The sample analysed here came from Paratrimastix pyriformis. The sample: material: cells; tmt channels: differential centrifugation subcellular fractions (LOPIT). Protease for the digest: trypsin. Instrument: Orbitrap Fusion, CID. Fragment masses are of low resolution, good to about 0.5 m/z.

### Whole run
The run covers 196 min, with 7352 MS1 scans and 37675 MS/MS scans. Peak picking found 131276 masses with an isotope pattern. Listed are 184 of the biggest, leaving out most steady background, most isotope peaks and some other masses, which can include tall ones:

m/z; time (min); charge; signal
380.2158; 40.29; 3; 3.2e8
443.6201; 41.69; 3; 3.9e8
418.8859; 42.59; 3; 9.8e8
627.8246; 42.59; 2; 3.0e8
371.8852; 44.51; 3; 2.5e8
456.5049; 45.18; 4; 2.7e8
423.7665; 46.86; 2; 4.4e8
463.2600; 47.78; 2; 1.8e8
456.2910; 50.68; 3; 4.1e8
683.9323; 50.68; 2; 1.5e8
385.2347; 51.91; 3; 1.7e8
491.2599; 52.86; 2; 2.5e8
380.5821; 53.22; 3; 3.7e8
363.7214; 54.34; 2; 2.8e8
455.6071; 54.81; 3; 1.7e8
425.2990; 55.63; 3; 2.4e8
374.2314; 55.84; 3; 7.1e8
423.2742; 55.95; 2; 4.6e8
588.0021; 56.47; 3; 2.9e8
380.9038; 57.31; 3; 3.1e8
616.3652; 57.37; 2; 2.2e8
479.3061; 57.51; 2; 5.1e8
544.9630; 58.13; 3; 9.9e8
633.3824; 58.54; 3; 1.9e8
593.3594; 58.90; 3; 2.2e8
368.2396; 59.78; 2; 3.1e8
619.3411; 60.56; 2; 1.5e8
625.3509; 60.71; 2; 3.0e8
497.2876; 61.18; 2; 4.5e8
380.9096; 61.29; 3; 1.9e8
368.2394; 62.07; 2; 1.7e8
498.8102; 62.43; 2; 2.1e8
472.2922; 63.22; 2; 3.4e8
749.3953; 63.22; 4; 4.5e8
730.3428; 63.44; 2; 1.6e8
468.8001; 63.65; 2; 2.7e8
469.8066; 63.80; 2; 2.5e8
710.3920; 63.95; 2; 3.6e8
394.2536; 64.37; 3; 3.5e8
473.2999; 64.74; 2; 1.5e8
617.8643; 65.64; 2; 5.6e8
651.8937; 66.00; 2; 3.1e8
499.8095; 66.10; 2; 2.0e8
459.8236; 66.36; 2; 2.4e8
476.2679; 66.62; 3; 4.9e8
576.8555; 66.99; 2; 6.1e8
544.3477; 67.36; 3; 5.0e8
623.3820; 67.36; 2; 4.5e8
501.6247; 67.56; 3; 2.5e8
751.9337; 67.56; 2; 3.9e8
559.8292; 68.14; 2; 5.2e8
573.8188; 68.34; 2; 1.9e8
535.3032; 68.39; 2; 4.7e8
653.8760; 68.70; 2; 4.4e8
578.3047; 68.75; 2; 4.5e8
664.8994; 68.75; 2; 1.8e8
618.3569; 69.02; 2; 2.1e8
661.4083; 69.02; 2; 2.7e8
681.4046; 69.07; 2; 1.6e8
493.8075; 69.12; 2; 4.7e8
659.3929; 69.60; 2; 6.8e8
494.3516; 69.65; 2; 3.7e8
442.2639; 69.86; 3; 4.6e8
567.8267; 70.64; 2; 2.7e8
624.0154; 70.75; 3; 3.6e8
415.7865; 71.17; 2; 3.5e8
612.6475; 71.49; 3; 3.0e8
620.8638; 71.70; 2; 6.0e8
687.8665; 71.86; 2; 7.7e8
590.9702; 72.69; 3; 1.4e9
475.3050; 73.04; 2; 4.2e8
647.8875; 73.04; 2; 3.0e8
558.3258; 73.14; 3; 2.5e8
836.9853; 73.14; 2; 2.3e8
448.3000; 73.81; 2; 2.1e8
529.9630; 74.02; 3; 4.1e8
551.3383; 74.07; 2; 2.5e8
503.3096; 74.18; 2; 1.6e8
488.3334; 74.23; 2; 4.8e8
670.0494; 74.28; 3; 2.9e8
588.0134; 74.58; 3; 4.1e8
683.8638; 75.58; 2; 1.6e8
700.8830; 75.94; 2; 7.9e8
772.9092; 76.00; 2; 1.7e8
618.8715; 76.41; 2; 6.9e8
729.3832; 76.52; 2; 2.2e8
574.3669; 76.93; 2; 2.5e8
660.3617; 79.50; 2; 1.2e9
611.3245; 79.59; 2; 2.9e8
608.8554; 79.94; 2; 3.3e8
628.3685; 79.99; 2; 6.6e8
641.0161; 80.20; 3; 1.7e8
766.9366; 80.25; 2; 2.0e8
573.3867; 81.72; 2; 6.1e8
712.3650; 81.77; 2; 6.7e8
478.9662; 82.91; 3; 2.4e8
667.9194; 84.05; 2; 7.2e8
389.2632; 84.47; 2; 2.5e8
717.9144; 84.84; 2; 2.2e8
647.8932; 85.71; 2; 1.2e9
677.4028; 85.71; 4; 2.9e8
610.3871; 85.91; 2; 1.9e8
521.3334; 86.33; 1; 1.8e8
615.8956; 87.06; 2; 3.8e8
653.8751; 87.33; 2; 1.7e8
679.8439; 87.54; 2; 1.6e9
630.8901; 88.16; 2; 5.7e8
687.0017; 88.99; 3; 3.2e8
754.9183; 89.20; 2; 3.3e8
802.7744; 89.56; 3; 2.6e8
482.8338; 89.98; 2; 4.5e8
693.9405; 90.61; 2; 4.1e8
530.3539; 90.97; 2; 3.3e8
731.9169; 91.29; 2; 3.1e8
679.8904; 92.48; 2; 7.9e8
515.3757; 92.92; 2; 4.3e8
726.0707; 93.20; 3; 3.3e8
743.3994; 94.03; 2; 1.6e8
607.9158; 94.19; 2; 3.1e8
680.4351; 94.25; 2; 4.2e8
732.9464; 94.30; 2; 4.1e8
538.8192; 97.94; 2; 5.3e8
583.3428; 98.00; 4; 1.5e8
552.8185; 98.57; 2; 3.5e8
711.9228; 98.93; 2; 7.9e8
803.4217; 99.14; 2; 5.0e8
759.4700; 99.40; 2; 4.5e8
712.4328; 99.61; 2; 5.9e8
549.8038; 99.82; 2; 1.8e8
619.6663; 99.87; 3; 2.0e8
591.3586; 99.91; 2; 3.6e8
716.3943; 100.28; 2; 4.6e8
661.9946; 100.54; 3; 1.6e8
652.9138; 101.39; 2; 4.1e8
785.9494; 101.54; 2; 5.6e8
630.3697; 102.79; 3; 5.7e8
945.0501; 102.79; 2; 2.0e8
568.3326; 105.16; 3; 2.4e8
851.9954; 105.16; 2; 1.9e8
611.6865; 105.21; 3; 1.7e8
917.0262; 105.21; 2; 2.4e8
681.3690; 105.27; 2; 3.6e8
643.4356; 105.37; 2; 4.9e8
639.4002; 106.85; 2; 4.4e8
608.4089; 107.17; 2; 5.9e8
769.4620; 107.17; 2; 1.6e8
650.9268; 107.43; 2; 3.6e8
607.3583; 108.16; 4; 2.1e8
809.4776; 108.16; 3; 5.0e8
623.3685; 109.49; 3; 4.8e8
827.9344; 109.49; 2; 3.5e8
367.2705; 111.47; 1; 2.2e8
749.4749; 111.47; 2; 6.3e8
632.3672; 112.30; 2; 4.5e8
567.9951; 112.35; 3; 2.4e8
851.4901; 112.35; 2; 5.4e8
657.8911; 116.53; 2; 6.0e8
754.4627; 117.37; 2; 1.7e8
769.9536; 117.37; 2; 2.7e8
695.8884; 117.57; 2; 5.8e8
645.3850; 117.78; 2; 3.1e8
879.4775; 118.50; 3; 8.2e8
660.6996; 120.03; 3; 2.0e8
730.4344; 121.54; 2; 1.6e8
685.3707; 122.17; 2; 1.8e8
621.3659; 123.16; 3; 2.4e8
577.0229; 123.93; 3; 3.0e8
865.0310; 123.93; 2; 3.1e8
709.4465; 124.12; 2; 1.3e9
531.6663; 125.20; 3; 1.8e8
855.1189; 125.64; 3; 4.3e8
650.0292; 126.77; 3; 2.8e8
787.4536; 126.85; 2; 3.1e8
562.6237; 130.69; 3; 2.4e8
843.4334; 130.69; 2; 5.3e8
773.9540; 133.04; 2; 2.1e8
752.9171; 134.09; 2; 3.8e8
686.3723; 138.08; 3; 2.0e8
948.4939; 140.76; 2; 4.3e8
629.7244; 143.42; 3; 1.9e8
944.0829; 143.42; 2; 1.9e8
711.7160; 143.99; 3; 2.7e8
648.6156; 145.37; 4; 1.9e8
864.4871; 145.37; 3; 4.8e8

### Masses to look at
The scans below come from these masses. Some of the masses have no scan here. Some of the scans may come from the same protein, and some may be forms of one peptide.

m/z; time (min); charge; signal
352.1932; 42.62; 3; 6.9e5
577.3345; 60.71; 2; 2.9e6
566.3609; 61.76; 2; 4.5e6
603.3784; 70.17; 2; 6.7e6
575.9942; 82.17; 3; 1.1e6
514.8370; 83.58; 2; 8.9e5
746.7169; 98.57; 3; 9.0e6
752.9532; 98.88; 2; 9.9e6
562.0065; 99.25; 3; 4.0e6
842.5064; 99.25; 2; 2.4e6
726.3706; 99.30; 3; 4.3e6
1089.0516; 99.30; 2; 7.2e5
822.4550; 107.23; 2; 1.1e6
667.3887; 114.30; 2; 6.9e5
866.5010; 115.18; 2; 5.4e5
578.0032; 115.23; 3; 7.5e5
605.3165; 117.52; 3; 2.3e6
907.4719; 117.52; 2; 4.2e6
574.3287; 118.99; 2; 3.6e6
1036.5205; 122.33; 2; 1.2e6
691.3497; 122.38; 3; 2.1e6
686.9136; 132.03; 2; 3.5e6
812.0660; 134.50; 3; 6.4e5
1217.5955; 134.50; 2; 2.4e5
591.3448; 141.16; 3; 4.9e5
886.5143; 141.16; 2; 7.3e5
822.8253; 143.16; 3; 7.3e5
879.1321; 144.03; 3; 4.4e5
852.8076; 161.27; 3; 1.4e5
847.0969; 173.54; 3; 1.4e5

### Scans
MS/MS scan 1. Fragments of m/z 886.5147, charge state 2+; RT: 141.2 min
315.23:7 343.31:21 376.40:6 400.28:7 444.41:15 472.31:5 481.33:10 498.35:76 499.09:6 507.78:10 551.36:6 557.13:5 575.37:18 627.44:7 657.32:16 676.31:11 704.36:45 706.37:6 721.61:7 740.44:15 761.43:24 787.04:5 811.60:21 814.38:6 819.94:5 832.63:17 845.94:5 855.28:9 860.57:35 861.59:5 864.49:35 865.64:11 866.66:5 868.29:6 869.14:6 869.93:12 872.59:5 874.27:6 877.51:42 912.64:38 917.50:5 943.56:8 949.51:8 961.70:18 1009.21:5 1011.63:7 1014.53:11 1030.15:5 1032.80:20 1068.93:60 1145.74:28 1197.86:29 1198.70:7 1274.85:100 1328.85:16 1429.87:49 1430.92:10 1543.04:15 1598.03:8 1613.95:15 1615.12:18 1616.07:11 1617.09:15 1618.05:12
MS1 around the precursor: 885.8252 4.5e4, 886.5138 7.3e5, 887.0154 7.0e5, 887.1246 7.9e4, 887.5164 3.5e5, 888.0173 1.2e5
Potential peptides:
* [TMT6plex]-LTMEGVTALEPILR: almost certain
Protein: DENN (AEX-3) domain (PAPYR_1368, A0ABQ8UUY3)
Peak annotations:
1274.85 → b10
498.35 → y4
1068.93 → y10
1429.87 → y13
704.36 → b4
877.51 → p-H2O 2+
912.64 → y8
860.57 → b6
1197.86 → y11
1145.74 → b9
761.43 → b5
811.60 → y7
343.31 → b1
1032.80 → b8
961.70 → b7
575.37 → b3
832.63 → a6
1328.85 → y12
444.41 → b2
740.44 → y6
676.31 → a4
1014.53 → b8-H2O
481.33 → y4-NH3
1430.92 → y13 M+1
1598.03 → b13
943.56 → b7-H2O
1011.63 → y9
315.23 → a1
1198.70 → y11 M+1
627.44 → y5
861.59 → b6 M+1

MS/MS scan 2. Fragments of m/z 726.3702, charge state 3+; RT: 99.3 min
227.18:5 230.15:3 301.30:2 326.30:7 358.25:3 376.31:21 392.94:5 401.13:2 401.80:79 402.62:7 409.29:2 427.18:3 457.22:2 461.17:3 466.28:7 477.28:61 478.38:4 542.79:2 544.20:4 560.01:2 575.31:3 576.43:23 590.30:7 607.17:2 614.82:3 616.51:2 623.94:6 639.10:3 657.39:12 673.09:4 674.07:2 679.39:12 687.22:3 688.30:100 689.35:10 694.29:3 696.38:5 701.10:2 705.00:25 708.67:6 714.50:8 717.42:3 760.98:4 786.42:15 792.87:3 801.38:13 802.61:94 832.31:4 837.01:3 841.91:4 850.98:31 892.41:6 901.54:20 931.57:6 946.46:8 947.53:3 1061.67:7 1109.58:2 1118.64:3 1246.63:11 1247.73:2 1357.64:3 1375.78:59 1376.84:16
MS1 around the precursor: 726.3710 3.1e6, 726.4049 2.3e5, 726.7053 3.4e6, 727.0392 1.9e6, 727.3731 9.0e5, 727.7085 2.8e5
Potential peptides:
* [TMT6plex]-QWLEC[Carbamidomethyl]DGQEPEVTK[TMT6plex]: almost certain
Protein: 97 kDa heat shock protein (PAPYR_1497, A0ABQ8UTH8)
Peak annotations:
688.30 → b9 2+
802.61 → y5
401.80 → y5 2+
477.28 → y2
1375.78 → b9
850.98 → b12 2+
576.43 → y3
376.31 → y1
901.54 → b13 2+ or y13-H2O 2+
1376.84 → b9 M+1
786.42 → b4
801.38 → b11 2+
657.39 → b3
679.39 → b9-H2O 2+
1246.63 → b8
946.46 → b5
466.28 → y6 2+
1061.67 → b6
623.94 → b8 2+
892.41 → b13-H2O 2+
931.57 → y6
696.38 → y10 2+
478.38 → y2 M+1
841.91 → b12-H2O 2+
544.20 → b2
760.98 → y11 2+
1118.64 → b7
947.53 → b5 M+1
614.82 → b8-H2O 2+
1357.64 → b9-H2O
560.01 → b7 2+
1247.73 → b8 M+1

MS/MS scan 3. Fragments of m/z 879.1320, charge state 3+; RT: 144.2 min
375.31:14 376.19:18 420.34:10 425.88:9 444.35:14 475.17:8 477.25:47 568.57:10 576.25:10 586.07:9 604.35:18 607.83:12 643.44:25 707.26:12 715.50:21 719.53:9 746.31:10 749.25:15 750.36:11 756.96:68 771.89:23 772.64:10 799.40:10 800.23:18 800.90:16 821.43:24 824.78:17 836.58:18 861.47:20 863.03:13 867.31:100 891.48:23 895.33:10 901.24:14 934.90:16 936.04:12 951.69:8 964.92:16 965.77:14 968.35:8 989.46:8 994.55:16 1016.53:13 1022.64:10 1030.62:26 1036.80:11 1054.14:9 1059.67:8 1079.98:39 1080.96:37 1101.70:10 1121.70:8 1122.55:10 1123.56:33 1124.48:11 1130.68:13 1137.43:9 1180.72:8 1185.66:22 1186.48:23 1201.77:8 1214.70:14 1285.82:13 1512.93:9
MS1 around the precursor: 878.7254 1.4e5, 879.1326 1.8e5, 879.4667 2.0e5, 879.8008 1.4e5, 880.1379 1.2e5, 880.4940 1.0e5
Potential peptides:
* [TMT6plex]-ALTEAGITDIAQVSSLEMVGGSTR: almost certain
Protein: 97 kDa heat shock protein (PAPYR_1497, A0ABQ8UTH8)
Peak annotations:
756.96 → b13 2+
477.25 → y5
1079.98 → b19 2+
1123.56 → y11
1030.62 → b18 2+
715.50 → b5
836.58 → y8
964.92 → b17 2+
1214.70 → b10
1285.82 → b11
707.26 → y7
1124.48 → y11 M+1
576.25 → y6
1101.70 → b9
420.34 → y4
1137.43 → b21 2+
1512.93 → b13
1180.72 → b22 2+

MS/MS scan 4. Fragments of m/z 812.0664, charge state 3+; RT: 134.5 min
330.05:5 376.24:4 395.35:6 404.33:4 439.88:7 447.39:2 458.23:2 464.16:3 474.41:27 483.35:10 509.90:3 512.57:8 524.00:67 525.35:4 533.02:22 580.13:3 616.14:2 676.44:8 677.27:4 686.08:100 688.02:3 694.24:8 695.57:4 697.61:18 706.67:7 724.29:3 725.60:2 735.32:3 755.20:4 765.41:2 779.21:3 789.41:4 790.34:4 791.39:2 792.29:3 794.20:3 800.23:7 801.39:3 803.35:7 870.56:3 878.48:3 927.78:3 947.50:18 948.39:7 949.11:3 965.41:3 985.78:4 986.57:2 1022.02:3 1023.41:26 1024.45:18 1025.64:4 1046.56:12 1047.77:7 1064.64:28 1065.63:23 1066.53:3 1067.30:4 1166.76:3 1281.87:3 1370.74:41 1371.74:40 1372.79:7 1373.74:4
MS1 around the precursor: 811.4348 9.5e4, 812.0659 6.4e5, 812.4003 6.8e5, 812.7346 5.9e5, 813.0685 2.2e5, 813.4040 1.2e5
Potential peptides:
* [TMT6plex]-EFTSIASVPSYPSDFIC[Carbamidomethyl]ER: highly likely
Protein: DENN (AEX-3) domain (PAPYR_1368, A0ABQ8UUY3)
Peak annotations:
686.08 → y11 2+
1370.74 → y11
1371.74 → y11 M+1
1064.64 → b8
1023.41 → y8
1065.63 → b8 M+1
533.02 → b8 2+
947.50 → b7-H2O
1024.45 → y8 M+1
697.61 → b11-H2O 2+
1046.56 → b8-H2O
483.35 → b7 2+
512.57 → y8 2+
694.24 → b4
676.44 → b4-H2O
948.39 → b7-H2O M+1
677.27 → b4-H2O M+1
464.16 → y3
735.32 → y12 2+
724.29 → y5
878.48 → b6

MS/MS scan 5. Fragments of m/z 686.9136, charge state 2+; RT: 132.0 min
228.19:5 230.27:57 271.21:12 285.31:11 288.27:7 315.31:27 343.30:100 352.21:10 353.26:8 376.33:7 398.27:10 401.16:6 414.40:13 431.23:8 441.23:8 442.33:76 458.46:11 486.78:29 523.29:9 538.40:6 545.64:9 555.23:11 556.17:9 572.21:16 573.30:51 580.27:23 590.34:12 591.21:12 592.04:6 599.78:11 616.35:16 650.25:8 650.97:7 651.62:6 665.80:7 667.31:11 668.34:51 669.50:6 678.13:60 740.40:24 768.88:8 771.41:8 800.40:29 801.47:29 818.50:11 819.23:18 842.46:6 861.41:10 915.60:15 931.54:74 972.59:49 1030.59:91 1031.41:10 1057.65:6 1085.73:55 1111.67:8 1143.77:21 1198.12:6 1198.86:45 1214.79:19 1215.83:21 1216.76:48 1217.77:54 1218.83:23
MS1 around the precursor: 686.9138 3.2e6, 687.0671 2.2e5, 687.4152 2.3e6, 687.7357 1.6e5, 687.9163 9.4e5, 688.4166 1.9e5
Potential peptides:
* [TMT6plex]-LVMDLNGIIR: almost certain
Protein: 97 kDa heat shock protein (PAPYR_1497, A0ABQ8UTH8)
Peak annotations:
343.30 → b1
1030.59 → y9
442.33 → b2
931.54 → y8
678.13 → p-H2O 2+
1085.73 → b8
573.30 → b3
972.59 → b7
1198.86 → b9
800.40 → y7
315.31 → a1
915.60 → b6
414.40 → a2
271.21 → y2-NH3
458.46 → y4
1031.41 → y9 M+1
441.23 → y4-NH3
288.27 → y2
1057.65 → a8

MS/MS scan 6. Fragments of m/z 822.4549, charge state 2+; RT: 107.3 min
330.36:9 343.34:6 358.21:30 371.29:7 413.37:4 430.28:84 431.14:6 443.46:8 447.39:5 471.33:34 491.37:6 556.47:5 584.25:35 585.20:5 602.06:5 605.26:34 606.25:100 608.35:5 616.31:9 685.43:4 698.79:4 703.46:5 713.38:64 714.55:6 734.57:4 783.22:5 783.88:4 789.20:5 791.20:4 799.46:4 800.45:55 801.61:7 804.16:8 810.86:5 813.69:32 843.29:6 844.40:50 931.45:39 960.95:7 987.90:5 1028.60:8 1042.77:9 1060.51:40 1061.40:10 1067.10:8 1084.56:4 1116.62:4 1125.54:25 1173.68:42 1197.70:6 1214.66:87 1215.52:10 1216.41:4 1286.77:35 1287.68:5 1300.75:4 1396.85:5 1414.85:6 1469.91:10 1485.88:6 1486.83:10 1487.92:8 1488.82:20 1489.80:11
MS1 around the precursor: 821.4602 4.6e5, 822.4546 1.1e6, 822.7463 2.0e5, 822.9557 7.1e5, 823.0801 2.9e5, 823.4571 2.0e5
Potential peptides:
* [TMT6plex]-QLIEMPTGDVGVR: almost certain
Protein: 97 kDa heat shock protein (PAPYR_1497, A0ABQ8UTH8)
Peak annotations:
1214.66 → b9
430.28 → y4
713.38 → b4
800.45 → y8
844.40 → b5
1173.68 → y11
1060.51 → y10
931.45 → y9
1286.77 → y12
584.25 → b3
471.33 → b2
813.69 → p-H2O 2+
358.21 → b1
1469.91 → b12
1061.40 → y10 M+1
1215.52 → b9 M+1
1042.77 → b7
330.36 → a1
443.46 → a2
801.61 → y8 M+1
1197.70 → b9-NH3
431.14 → y4 M+1
714.55 → b4 M+1
1287.68 → y12 M+1
556.47 → a3
585.20 → b3 M+1
703.46 → y7
413.37 → y4-NH3

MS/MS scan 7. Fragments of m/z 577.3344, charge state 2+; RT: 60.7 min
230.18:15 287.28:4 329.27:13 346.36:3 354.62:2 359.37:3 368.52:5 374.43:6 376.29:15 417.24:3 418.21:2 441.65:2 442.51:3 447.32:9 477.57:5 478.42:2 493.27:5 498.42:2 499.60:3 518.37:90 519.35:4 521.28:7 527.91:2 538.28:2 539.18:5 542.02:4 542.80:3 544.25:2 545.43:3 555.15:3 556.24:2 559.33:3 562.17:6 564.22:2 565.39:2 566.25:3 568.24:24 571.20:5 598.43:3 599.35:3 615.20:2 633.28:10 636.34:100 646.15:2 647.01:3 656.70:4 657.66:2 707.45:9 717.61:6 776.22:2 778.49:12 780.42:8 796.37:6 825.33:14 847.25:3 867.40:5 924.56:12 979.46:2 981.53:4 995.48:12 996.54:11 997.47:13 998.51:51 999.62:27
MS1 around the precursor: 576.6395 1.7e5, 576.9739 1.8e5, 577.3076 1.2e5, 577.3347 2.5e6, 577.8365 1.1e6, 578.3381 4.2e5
Potential peptides:
* [TMT6plex]-GSFDAAK[TMT6plex]: almost certain
Protein: Ubiquitin hydrolase (PAPYR_2143, A0ABQ8UTZ8)
Peak annotations:
636.34 → b4
518.37 → y3
568.24 → p-H2O 2+
376.29 → y1
778.49 → b6
633.28 → y4
447.32 → y2
707.45 → b5
780.42 → y5
521.28 → b3
867.40 → y6
493.27 → a3
519.35 → y3 M+1
287.28 → b1

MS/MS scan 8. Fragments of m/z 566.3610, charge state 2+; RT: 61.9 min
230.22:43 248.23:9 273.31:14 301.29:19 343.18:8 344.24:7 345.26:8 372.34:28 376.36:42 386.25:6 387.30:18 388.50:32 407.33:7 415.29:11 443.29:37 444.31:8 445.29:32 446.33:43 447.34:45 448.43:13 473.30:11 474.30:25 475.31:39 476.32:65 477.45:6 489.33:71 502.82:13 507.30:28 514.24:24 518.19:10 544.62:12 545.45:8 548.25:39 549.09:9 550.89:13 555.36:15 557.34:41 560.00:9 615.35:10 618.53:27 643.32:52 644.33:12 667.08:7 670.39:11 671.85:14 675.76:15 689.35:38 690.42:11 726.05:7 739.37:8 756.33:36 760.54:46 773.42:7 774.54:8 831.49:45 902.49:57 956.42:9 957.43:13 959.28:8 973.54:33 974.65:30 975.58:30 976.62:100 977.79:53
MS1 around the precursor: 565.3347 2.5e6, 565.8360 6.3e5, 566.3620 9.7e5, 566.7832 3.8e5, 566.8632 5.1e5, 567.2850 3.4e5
Potential peptides:
* [TMT6plex]-AAAAELK[TMT6plex]: almost certain
Protein: Ubiquitin hydrolase (PAPYR_2143, A0ABQ8UTZ8)
Peak annotations:
489.33 → y2
643.32 → b5
760.54 → y5
831.49 → y6
376.36 → y1
557.34 → p-H2O 2+
689.35 → y4
443.29 → b3
756.33 → b6
372.34 → b2
618.53 → y3
514.24 → b4
301.29 → b1
273.31 → a1
644.33 → b5 M+1
690.42 → y4 M+1
415.29 → a3
444.31 → b3 M+1
345.26 → y4 2+
739.37 → b6-NH3
407.33 → y6-H2O 2+

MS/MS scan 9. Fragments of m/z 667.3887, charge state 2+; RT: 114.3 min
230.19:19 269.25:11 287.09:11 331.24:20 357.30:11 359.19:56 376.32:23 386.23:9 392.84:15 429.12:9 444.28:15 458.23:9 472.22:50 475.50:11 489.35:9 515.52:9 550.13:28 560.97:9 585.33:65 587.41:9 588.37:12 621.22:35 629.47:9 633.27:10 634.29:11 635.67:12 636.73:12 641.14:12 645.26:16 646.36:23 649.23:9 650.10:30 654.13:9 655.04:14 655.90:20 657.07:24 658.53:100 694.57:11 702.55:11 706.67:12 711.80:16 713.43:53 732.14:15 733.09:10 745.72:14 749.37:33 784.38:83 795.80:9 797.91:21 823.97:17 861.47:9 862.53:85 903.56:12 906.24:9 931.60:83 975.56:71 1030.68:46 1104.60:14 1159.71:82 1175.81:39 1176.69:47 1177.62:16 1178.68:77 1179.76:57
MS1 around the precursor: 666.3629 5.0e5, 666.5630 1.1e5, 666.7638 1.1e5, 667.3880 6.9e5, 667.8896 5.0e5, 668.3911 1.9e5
Potential peptides:
* [TMT6plex]-EILQAFVER: almost certain
Protein: 97 kDa heat shock protein (PAPYR_1497, A0ABQ8UTH8)
Peak annotations:
658.53 → p-H2O 2+
862.53 → y7
784.38 → b5
931.60 → b6
1159.71 → b8
975.56 → y8
585.33 → b3
359.19 → b1
713.43 → b4
472.22 → b2
1030.68 → b7
621.22 → y5
749.37 → y6
550.13 → y4
331.24 → a1
444.28 → a2
287.09 → y2-NH3
386.23 → y3-NH3

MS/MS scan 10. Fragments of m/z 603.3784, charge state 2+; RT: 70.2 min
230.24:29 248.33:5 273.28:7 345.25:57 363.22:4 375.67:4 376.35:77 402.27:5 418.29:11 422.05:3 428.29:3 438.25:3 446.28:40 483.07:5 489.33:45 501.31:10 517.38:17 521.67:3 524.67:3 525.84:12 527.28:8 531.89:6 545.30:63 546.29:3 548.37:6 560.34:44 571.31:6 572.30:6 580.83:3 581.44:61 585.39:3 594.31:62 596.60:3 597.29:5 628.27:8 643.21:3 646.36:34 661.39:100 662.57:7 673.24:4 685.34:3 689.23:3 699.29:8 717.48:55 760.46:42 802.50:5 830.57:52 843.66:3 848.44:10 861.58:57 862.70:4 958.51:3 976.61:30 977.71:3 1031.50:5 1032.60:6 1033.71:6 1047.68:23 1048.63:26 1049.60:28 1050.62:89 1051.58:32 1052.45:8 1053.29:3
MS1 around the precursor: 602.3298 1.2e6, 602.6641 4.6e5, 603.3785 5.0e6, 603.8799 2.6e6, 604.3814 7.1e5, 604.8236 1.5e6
Potential peptides:
* [TMT6plex]-DTVTAIK[TMT6plex]: more likely than not
* [TMT6plex]-DTVTALK[TMT6plex]: less likely
The I/L forms fit the peaks equally well.
Protein: Ubiquitin hydrolase (PAPYR_2143, A0ABQ8UTZ8)
Peak annotations (best match):
661.39 → y4
376.35 → y1
545.30 → b3
594.31 → p-H2O 2+
345.25 → b1
861.58 → y6
717.48 → b5
830.57 → b6
489.33 → y2
560.34 → y3
760.46 → y5
446.28 → b2
646.36 → b4
517.38 → a3
418.29 → a2
628.27 → b4-H2O
699.29 → b5-H2O
527.28 → b3-H2O
662.57 → y4 M+1
802.50 → a6
862.70 → y6 M+1
843.66 → y6-H2O
428.29 → b2-H2O
546.29 → b3 M+1

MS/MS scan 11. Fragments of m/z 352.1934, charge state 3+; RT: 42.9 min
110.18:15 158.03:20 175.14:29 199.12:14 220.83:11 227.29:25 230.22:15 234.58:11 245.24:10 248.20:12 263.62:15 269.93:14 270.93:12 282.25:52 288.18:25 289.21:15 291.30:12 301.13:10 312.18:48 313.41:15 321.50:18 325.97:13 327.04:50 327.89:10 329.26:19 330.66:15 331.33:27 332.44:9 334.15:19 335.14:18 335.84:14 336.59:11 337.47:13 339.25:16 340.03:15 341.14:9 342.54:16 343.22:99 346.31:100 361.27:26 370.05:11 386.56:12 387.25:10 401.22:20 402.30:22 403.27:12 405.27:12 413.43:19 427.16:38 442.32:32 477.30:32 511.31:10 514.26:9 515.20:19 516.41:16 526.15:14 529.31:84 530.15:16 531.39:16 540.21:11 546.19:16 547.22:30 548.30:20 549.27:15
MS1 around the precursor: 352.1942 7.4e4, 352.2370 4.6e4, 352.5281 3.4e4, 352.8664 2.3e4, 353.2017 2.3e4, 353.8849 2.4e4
Potential peptides:
* [TMT6plex]-MPAVDHR: about even
Protein: DENN (AEX-3) domain (PAPYR_1368, A0ABQ8UUY3), if the peptide is right
Peak annotations:
346.31 → p-H2O 3+
529.31 → b3
312.18 → y2
427.16 → y3
175.14 → y1
361.27 → b1
530.15 → b3 M+1
263.62 → y4 2+
511.31 → b3-H2O

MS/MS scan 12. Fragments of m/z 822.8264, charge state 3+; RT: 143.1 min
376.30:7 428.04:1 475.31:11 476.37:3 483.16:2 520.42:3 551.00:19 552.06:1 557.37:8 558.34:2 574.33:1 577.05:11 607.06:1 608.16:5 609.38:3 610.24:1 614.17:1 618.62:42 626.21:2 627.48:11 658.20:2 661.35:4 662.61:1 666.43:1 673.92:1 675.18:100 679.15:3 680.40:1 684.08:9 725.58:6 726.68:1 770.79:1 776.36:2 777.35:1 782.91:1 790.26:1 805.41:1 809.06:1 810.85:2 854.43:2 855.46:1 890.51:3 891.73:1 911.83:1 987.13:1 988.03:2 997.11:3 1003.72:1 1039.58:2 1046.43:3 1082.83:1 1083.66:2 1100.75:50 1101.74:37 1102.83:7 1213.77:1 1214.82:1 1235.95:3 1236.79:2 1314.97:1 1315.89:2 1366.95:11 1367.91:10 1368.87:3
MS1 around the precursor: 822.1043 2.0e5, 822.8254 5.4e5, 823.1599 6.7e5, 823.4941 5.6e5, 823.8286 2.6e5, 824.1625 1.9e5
Potential peptides:
* [TMT6plex]-LTIPAEGQLTIPINDSVVK[TMT6plex]: almost certain
Protein: DENN (AEX-3) domain (PAPYR_1368, A0ABQ8UUY3)
Peak annotations:
675.18 → b11-H2O 2+
1100.75 → y8
618.62 → b10-H2O 2+
1101.74 → y8 M+1
551.00 → y8 2+
627.48 → b10 2+
577.05 → b9 2+
1366.95 → b11
475.31 → y2
1367.91 → b11 M+1
684.08 → b11 2+
557.37 → b3
376.30 → y1
725.58 → b5
661.35 → y4
1046.43 → b18 2+
890.51 → y6
476.37 → y2 M+1
1039.58 → b8
558.34 → b3 M+1
776.36 → y5
1083.66 → y8-NH3
777.35 → y5 M+1
726.68 → b5 M+1

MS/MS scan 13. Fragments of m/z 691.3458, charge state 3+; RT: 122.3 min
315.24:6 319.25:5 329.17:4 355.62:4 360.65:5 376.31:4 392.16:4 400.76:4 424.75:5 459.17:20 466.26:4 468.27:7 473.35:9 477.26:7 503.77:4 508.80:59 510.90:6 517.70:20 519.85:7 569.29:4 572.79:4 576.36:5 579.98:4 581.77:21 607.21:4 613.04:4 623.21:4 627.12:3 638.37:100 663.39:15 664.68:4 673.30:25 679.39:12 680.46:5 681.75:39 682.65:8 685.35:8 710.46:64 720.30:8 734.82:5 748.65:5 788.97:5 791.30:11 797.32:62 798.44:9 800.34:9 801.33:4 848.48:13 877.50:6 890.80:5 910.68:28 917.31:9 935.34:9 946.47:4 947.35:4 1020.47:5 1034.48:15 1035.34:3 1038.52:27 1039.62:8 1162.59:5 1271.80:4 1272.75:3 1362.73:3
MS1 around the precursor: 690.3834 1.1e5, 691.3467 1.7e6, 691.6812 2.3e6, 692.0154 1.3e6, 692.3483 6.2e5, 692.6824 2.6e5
Potential peptides:
* [TMT6plex]-GC[Carbamidomethyl]C[Carbamidomethyl]LQSVQLSPFFSGR: almost certain
Protein: 97 kDa heat shock protein (PAPYR_1497, A0ABQ8UTH8)
Peak annotations:
638.37 → b9 2+
710.46 → y6
797.32 → y7
681.75 → b10 2+
910.68 → y8
1038.52 → y9
673.30 → b10-H2O 2+ or b10-NH3 2+
581.77 → b8 2+
517.70 → b7 2+
1034.48 → b7
848.48 → b5
917.31 → b6-H2O
798.44 → y7 M+1
935.34 → b6
1039.62 → y9 M+1
685.35 → p-H2O 3+
720.30 → b4
519.85 → y9 2+
877.50 → b13 2+
319.25 → y3
1162.59 → b8
572.79 → b8-H2O 2+
569.29 → y10 2+
466.26 → y4
607.21 → b3
1362.73 → b10
1035.34 → b7 M+1

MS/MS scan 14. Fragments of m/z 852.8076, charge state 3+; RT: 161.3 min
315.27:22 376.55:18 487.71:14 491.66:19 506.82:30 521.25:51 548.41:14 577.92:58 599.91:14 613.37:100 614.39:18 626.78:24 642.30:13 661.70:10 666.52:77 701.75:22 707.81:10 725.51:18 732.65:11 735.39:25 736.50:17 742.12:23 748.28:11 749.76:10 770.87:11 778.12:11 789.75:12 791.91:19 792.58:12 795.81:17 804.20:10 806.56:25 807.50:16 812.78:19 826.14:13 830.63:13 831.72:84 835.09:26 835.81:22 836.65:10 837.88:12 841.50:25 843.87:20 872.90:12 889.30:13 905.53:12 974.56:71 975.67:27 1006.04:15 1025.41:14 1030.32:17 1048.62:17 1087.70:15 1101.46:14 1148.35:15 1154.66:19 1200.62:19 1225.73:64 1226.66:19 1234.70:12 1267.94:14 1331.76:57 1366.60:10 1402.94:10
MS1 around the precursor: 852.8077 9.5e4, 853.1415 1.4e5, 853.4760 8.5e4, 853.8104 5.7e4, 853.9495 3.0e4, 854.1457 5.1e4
Potential peptides:
* [TMT6plex]-RQDLEGLIAPM[Oxidation]LPELEALFR: almost certain
Protein: 97 kDa heat shock protein (PAPYR_1497, A0ABQ8UTH8)
Peak annotations:
613.37 → b9 2+
831.72 → b13-H2O 2+
666.52 → y11 2+
974.56 → y8
1225.73 → b9
577.92 → b8 2+
1331.76 → y11
521.25 → b7 2+
975.67 → y8 M+1
735.39 → b11 2+
701.75 → y12 2+
315.27 → b3 2+
843.87 → y15 2+
791.91 → b12 2+
1226.66 → b9 M+1
1154.66 → b8
725.51 → b4-NH3
1087.70 → y9
1234.70 → y10
748.28 → y6
1402.94 → y12

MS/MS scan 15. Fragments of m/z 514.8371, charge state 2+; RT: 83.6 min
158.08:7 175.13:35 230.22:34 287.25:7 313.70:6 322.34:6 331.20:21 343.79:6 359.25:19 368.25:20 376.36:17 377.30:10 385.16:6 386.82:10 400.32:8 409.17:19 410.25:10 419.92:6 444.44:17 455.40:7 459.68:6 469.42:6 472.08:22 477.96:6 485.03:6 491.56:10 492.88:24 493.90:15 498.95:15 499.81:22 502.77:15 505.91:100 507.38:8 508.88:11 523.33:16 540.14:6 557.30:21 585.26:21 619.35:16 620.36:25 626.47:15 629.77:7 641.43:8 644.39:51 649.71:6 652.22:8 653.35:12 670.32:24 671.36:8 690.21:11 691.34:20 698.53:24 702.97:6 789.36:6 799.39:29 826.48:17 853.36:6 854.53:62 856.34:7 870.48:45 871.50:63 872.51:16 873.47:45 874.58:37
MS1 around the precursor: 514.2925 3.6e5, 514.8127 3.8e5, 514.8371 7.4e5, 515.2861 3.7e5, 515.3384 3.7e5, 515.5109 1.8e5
Potential peptides:
* [TMT6plex]-TIISPLR: more likely than not
Protein: Uncharacterized protein (PAPYR_4714, A0ABQ8UNW5), if the peptide is right
Peak annotations:
505.91 → p-H2O 2+
854.53 → b6
644.39 → b4
175.13 → y1
698.53 → y6
472.08 → y4
331.20 → b1
585.26 → y5
557.30 → b3
368.25 → y3-NH3
444.44 → b2
626.47 → b4-H2O
158.08 → y1-NH3
385.16 → y3

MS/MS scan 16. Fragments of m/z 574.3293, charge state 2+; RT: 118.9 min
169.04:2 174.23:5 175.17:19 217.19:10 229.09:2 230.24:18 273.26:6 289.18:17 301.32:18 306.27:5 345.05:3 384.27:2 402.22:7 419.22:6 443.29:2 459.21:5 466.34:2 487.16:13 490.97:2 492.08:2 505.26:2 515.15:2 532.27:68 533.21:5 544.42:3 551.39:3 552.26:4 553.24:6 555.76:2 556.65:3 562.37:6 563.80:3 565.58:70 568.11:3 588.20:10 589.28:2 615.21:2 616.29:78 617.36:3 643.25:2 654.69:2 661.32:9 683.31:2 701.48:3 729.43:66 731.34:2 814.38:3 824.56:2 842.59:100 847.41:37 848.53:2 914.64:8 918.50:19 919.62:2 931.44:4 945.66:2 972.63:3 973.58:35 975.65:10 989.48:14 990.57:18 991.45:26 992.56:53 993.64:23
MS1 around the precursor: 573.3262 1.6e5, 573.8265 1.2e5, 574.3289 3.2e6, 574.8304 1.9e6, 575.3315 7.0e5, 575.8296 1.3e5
Potential peptides:
* [TMT6plex]-AWELLMR: almost certain
Protein: Ubiquitin hydrolase (PAPYR_2143, A0ABQ8UTZ8)
Peak annotations:
842.59 → b5
616.29 → b3
565.58 → p-H2O 2+
532.27 → y4
729.43 → b4
847.41 → y6
973.58 → b6
175.17 → y1
301.32 → b1
289.18 → y2-NH3
487.16 → b2
588.20 → a3
661.32 → y5
402.22 → y3-NH3
419.22 → y3
273.26 → a1
459.21 → a2
306.27 → y2
533.21 → y4 M+1
617.36 → b3 M+1
701.48 → a4
848.53 → y6 M+1
824.56 → b5-H2O
643.25 → y5-H2O

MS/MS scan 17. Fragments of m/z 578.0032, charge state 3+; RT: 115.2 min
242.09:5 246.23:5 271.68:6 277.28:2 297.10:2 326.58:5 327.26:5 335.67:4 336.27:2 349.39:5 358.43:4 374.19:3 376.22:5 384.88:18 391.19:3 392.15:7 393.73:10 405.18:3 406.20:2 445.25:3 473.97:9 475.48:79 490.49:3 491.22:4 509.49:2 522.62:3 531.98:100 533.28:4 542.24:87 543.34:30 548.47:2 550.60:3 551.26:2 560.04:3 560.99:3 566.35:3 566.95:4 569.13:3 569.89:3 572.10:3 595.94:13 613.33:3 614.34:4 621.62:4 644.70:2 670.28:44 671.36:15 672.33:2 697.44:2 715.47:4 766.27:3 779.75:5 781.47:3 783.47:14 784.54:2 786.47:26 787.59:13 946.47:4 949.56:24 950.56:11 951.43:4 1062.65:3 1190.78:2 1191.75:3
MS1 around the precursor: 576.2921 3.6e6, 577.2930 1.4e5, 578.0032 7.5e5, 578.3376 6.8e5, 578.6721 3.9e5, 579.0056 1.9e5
Potential peptides:
* [TMT6plex]-VATLTAYLQPAQAR: almost certain
Protein: 97 kDa heat shock protein (PAPYR_1497, A0ABQ8UTH8)
Peak annotations:
531.98 → b8 2+
542.24 → y5
475.48 → b7 2+
670.28 → y6
543.34 → y5 M+1
786.47 → b6
949.56 → b7
671.36 → y6 M+1
783.47 → y7
595.94 → b9 2+
787.59 → b6 M+1
950.56 → b7 M+1
393.73 → b6 2+
473.97 → y8 2+
246.23 → y2
946.47 → y8
614.34 → b4
335.67 → y6 2+
715.47 → b5
1062.65 → b8
445.25 → y4
374.19 → y3
784.54 → y7 M+1
1190.78 → b9
697.44 → b5-H2O
509.49 → y9 2+

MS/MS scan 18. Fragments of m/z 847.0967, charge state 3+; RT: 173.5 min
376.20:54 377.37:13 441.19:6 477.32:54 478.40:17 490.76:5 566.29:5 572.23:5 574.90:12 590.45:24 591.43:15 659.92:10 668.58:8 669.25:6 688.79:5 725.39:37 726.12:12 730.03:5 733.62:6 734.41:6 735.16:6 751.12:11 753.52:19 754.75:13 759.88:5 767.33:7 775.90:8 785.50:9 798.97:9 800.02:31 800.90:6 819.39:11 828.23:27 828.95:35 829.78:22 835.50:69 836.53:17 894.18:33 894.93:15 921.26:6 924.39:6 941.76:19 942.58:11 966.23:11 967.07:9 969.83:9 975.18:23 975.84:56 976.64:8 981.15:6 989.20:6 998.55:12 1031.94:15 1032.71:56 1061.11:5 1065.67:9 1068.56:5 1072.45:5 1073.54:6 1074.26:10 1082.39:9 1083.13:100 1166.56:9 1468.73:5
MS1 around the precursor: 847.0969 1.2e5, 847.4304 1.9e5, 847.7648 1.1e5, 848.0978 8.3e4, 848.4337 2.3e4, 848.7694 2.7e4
Potential peptides:
* [TMT6plex]-DEETDFSITSLMGMYLTK[TMT6plex]: almost certain
Protein: 97 kDa heat shock protein (PAPYR_1497, A0ABQ8UTH8)
Peak annotations:
975.84 → b15 2+
477.32 → y2
376.20 → y1
725.39 → b11-H2O 2+
894.18 → b14 2+
800.02 → b12 2+
828.23 → b13 2+
590.45 → y3
753.52 → y4
478.40 → y2 M+1
1031.94 → b16 2+
377.37 → y1 M+1
819.39 → b5
1166.56 → b8
1082.39 → b17 2+
1073.54 → b17-H2O 2+

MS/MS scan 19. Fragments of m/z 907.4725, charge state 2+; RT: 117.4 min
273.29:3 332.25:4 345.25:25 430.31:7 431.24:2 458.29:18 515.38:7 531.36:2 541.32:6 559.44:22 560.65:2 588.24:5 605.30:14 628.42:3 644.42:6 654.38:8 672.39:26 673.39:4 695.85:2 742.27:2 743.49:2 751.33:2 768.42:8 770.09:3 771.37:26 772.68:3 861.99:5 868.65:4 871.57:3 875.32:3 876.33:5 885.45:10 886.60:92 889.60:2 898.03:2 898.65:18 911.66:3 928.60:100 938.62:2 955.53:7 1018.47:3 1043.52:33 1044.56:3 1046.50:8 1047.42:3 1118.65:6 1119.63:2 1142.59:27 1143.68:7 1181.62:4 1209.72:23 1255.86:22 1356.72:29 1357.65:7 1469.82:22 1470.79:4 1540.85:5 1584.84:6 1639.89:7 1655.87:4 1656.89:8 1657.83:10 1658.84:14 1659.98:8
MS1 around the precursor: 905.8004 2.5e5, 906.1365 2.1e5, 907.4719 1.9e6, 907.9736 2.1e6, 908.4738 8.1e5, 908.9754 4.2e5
Potential peptides:
* [TMT6plex]-DITLVDC[Carbamidomethyl]YPYAVR: almost certain
Protein: 97 kDa heat shock protein (PAPYR_1497, A0ABQ8UTH8)
Peak annotations:
928.60 → y7
886.60 → b6
1043.52 → y8
1356.72 → y11
1142.59 → y9
672.39 → b4
771.37 → b5
345.25 → y3 or b1
1209.72 → b8
1469.82 → y12 or b10
1255.86 → y10
559.44 → b3
898.65 → p-H2O 2+
458.29 → b2
605.30 → y5
1046.50 → b7
768.42 → y6
654.38 → b4-H2O
1357.65 → y11 M+1
1639.89 → b12
430.31 → a2
1143.68 → y9 M+1
541.32 → b3-H2O
644.42 → a4
1540.85 → b11
868.65 → b6-H2O
1181.62 → a8
673.39 → b4 M+1
628.42 → y10 2+
1044.56 → y8 M+1
1047.42 → b7 M+1
743.49 → a5
531.36 → a3
751.33 → y6-NH3

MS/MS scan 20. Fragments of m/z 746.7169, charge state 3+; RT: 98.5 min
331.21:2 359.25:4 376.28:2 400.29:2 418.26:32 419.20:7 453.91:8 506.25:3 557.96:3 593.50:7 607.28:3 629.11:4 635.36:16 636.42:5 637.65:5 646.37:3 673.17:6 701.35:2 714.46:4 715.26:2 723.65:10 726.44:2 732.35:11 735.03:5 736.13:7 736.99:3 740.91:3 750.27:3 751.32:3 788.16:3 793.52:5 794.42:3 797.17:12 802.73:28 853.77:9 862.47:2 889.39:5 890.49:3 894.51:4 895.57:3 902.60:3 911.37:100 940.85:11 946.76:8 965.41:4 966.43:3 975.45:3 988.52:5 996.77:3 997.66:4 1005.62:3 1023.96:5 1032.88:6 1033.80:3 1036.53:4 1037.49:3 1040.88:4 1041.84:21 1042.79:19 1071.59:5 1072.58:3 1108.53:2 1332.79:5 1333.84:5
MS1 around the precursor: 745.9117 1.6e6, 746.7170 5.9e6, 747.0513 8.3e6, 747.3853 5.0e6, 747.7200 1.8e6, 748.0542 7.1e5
Potential peptides:
* [TMT6plex]-EFEDRPQAAATFLDATAR: almost certain
Protein: 97 kDa heat shock protein (PAPYR_1497, A0ABQ8UTH8)
Peak annotations:
911.37 → b14 2+
418.26 → y4
802.73 → y15 2+
635.36 → b3
797.17 → b12 2+
940.85 → y17 2+
732.35 → b4-H2O
723.65 → b11 2+
853.77 → b13 2+
419.20 → y4 M+1
1333.84 → y13 M+1
1332.79 → y13
636.42 → b3 M+1
359.25 → b1
894.51 → y8
1036.53 → y10
965.41 → y9
607.28 → a3
506.25 → b2
646.37 → y6
750.27 → b4
895.57 → y8 M+1
966.43 → y9 M+1
1037.49 → y10 M+1
331.21 → a1
400.29 → y4-H2O

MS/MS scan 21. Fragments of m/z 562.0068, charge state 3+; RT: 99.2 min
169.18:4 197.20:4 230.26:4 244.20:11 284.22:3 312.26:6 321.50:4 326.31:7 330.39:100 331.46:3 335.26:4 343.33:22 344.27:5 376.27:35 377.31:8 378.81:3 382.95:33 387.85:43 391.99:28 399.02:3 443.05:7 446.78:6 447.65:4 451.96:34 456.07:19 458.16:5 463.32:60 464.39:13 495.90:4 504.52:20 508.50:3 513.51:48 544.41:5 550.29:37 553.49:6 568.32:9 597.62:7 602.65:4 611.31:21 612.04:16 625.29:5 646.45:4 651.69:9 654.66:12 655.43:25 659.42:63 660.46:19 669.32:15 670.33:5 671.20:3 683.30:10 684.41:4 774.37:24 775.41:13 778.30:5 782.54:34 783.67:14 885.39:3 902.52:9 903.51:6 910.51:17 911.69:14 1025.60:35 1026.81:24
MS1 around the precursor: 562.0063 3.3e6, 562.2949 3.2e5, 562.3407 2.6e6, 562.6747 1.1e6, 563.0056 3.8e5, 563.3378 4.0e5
Potential peptides:
* [TMT6plex]-IPQTLQDPVSK[TMT6plex]: almost certain
Protein: 97 kDa heat shock protein (PAPYR_1497, A0ABQ8UTH8)
Peak annotations:
330.39 → y4 2+
659.42 → y4
463.32 → y2
513.51 → b7 2+
387.85 → y5 2+
1025.60 → b7
376.27 → y1
451.96 → y6 2+
782.54 → b5
382.95 → b5-H2O 2+
391.99 → b5 2+
774.37 → y5
343.33 → b1
611.31 → b9 2+
504.52 → b7-H2O 2+
660.46 → y4 M+1
456.07 → b6 2+
910.51 → b6
669.32 → b4
783.67 → b5 M+1
464.39 → y2 M+1
775.41 → y5 M+1
902.52 → y6
568.32 → b3
377.31 → y1 M+1
446.78 → b6-H2O 2+
903.51 → y6 M+1
670.33 → b4 M+1
544.41 → y3-H2O
508.50 → y7 2+
378.81 → y5-H2O 2+

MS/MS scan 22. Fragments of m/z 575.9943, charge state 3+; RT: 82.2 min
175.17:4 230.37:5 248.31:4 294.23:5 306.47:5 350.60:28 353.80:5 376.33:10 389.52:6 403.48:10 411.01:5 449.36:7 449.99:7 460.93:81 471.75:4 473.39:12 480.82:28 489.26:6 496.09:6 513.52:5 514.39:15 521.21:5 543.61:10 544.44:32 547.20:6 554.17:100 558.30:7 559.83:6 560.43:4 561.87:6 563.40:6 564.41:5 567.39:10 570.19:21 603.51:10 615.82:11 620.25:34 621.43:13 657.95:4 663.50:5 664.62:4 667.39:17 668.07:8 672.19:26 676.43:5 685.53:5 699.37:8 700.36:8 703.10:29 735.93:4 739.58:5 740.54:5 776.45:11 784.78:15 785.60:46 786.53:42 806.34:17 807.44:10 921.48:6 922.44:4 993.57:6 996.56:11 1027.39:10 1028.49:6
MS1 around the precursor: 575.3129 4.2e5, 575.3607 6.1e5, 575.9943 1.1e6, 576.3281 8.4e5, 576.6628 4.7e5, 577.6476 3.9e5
Potential peptides:
* [TMT6plex]-K[TMT6plex]FADADVQAFR: almost certain
Protein: 97 kDa heat shock protein (PAPYR_1497, A0ABQ8UTH8)
Peak annotations:
554.17 → b6 2+
460.93 → b4 2+ or y8 2+
620.25 → y5
703.10 → b9 2+
806.34 → y7
667.39 → b8 2+
621.43 → y5 M+1
776.45 → b10 2+
807.44 → y7 M+1
603.51 → b7 2+
403.48 → b3 2+ or y7 2+
376.33 → y3-NH3
921.48 → y8
294.23 → b1 2+
521.21 → y4
175.17 → y1
922.44 → y8 M+1

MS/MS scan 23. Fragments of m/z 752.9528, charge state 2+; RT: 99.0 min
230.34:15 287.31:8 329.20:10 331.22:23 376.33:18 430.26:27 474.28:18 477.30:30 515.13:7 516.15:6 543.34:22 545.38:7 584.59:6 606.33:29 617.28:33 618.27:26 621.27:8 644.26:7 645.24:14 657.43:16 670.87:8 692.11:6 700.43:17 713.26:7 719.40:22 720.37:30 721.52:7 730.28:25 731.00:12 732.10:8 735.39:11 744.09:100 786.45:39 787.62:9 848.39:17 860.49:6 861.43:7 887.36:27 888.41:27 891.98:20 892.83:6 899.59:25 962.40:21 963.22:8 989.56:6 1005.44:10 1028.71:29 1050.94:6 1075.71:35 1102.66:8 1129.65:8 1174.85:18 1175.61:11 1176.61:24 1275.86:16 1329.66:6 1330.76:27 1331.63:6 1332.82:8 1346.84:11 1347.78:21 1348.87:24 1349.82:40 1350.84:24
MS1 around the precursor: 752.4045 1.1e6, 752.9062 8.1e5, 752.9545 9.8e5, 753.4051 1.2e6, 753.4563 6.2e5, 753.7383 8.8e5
Potential peptides:
* [TMT6plex]-TVLNELETK[TMT6plex]: almost certain
Protein: Ubiquitin hydrolase (PAPYR_2143, A0ABQ8UTZ8)
Peak annotations:
744.09 → p-H2O 2+
786.45 → b5
1075.71 → y7
477.30 → y2
606.33 → y3
1028.71 → b7
430.26 → b2
899.59 → b6
331.22 → b1
543.34 → b3
719.40 → y4
962.40 → y6
376.33 → y1
848.39 → y5
657.43 → b4
787.62 → b5 M+1
1129.65 → b8
963.22 → y6 M+1

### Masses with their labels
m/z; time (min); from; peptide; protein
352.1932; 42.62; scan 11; [TMT6plex]-MPAVDHR (only a guess); DENN (AEX-3) domain (A0ABQ8UUY3), if the peptide is right
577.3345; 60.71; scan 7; [TMT6plex]-GSFDAAK[TMT6plex]; Ubiquitin hydrolase (A0ABQ8UTZ8)
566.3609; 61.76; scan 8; [TMT6plex]-AAAAELK[TMT6plex]; Ubiquitin hydrolase (A0ABQ8UTZ8)
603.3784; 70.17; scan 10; [TMT6plex]-DTVTAIK[TMT6plex] (I or L uncertain); Ubiquitin hydrolase (A0ABQ8UTZ8)
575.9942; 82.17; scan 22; [TMT6plex]-K[TMT6plex]FADADVQAFR; 97 kDa heat shock protein (A0ABQ8UTH8)
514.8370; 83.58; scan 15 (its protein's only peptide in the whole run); [TMT6plex]-TIISPLR (uncertain); Uncharacterized protein (A0ABQ8UNW5), if the peptide is right (rests on one peptide)
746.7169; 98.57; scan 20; [TMT6plex]-EFEDRPQAAATFLDATAR; 97 kDa heat shock protein (A0ABQ8UTH8)
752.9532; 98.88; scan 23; [TMT6plex]-TVLNELETK[TMT6plex]; Ubiquitin hydrolase (A0ABQ8UTZ8)
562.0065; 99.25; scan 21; [TMT6plex]-IPQTLQDPVSK[TMT6plex]; 97 kDa heat shock protein (A0ABQ8UTH8)
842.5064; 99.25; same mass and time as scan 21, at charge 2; [TMT6plex]-IPQTLQDPVSK[TMT6plex]; 97 kDa heat shock protein (A0ABQ8UTH8)
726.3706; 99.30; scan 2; [TMT6plex]-QWLEC[Carbamidomethyl]DGQEPEVTK[TMT6plex]; 97 kDa heat shock protein (A0ABQ8UTH8)
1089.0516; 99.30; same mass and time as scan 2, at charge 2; [TMT6plex]-QWLEC[Carbamidomethyl]DGQEPEVTK[TMT6plex]; 97 kDa heat shock protein (A0ABQ8UTH8)
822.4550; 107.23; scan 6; [TMT6plex]-QLIEMPTGDVGVR; 97 kDa heat shock protein (A0ABQ8UTH8)
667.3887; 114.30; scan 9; [TMT6plex]-EILQAFVER; 97 kDa heat shock protein (A0ABQ8UTH8)
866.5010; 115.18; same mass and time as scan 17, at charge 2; [TMT6plex]-VATLTAYLQPAQAR; 97 kDa heat shock protein (A0ABQ8UTH8)
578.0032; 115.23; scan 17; [TMT6plex]-VATLTAYLQPAQAR; 97 kDa heat shock protein (A0ABQ8UTH8)
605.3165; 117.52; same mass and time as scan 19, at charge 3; [TMT6plex]-DITLVDC[Carbamidomethyl]YPYAVR; 97 kDa heat shock protein (A0ABQ8UTH8)
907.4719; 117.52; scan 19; [TMT6plex]-DITLVDC[Carbamidomethyl]YPYAVR; 97 kDa heat shock protein (A0ABQ8UTH8)
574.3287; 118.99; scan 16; [TMT6plex]-AWELLMR; Ubiquitin hydrolase (A0ABQ8UTZ8)
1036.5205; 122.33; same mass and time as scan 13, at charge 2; [TMT6plex]-GC[Carbamidomethyl]C[Carbamidomethyl]LQSVQLSPFFSGR; 97 kDa heat shock protein (A0ABQ8UTH8)
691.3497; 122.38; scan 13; [TMT6plex]-GC[Carbamidomethyl]C[Carbamidomethyl]LQSVQLSPFFSGR; 97 kDa heat shock protein (A0ABQ8UTH8)
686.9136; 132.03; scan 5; [TMT6plex]-LVMDLNGIIR; 97 kDa heat shock protein (A0ABQ8UTH8)
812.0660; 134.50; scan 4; [TMT6plex]-EFTSIASVPSYPSDFIC[Carbamidomethyl]ER; DENN (AEX-3) domain (A0ABQ8UUY3)
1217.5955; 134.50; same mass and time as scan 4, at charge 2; [TMT6plex]-EFTSIASVPSYPSDFIC[Carbamidomethyl]ER; DENN (AEX-3) domain (A0ABQ8UUY3)
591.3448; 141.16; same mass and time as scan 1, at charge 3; [TMT6plex]-LTMEGVTALEPILR; DENN (AEX-3) domain (A0ABQ8UUY3)
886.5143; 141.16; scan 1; [TMT6plex]-LTMEGVTALEPILR; DENN (AEX-3) domain (A0ABQ8UUY3)
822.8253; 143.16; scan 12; [TMT6plex]-LTIPAEGQLTIPINDSVVK[TMT6plex]; DENN (AEX-3) domain (A0ABQ8UUY3)
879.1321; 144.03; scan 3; [TMT6plex]-ALTEAGITDIAQVSSLEMVGGSTR; 97 kDa heat shock protein (A0ABQ8UTH8)
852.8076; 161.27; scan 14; [TMT6plex]-RQDLEGLIAPM[Oxidation]LPELEALFR; 97 kDa heat shock protein (A0ABQ8UTH8)
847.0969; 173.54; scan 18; [TMT6plex]-DEETDFSITSLMGMYLTK[TMT6plex]; 97 kDa heat shock protein (A0ABQ8UTH8)

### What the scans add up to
- Scans 1, 4 and 12: 3 peptides of DENN (AEX-3) domain (PAPYR_1368, A0ABQ8UUY3). These scans cover residues 43-61, 413-431 and 1604-1617 of its 2133 residues. Scan 11 may belong here too.
- Scans 2, 3, 5, 6, 9, 13, 14, 17, 18, 19, 20, 21 and 22: 13 peptides of 97 kDa heat shock protein (PAPYR_1497, A0ABQ8UTH8). These scans cover residues 85-95, 101-113, 118-135, 315-334, 336-359, 388-416, 440-450, 503-512, 685-693, 752-765, 772-785 and 788-805 of its 964 residues.
- Scans 7, 8, 10, 16 and 23: 5 peptides of Ubiquitin hydrolase (PAPYR_2143, A0ABQ8UTZ8). These scans cover residues 448-454, 578-586, 602-608, 894-900 and 1003-1009 of its 1074 residues.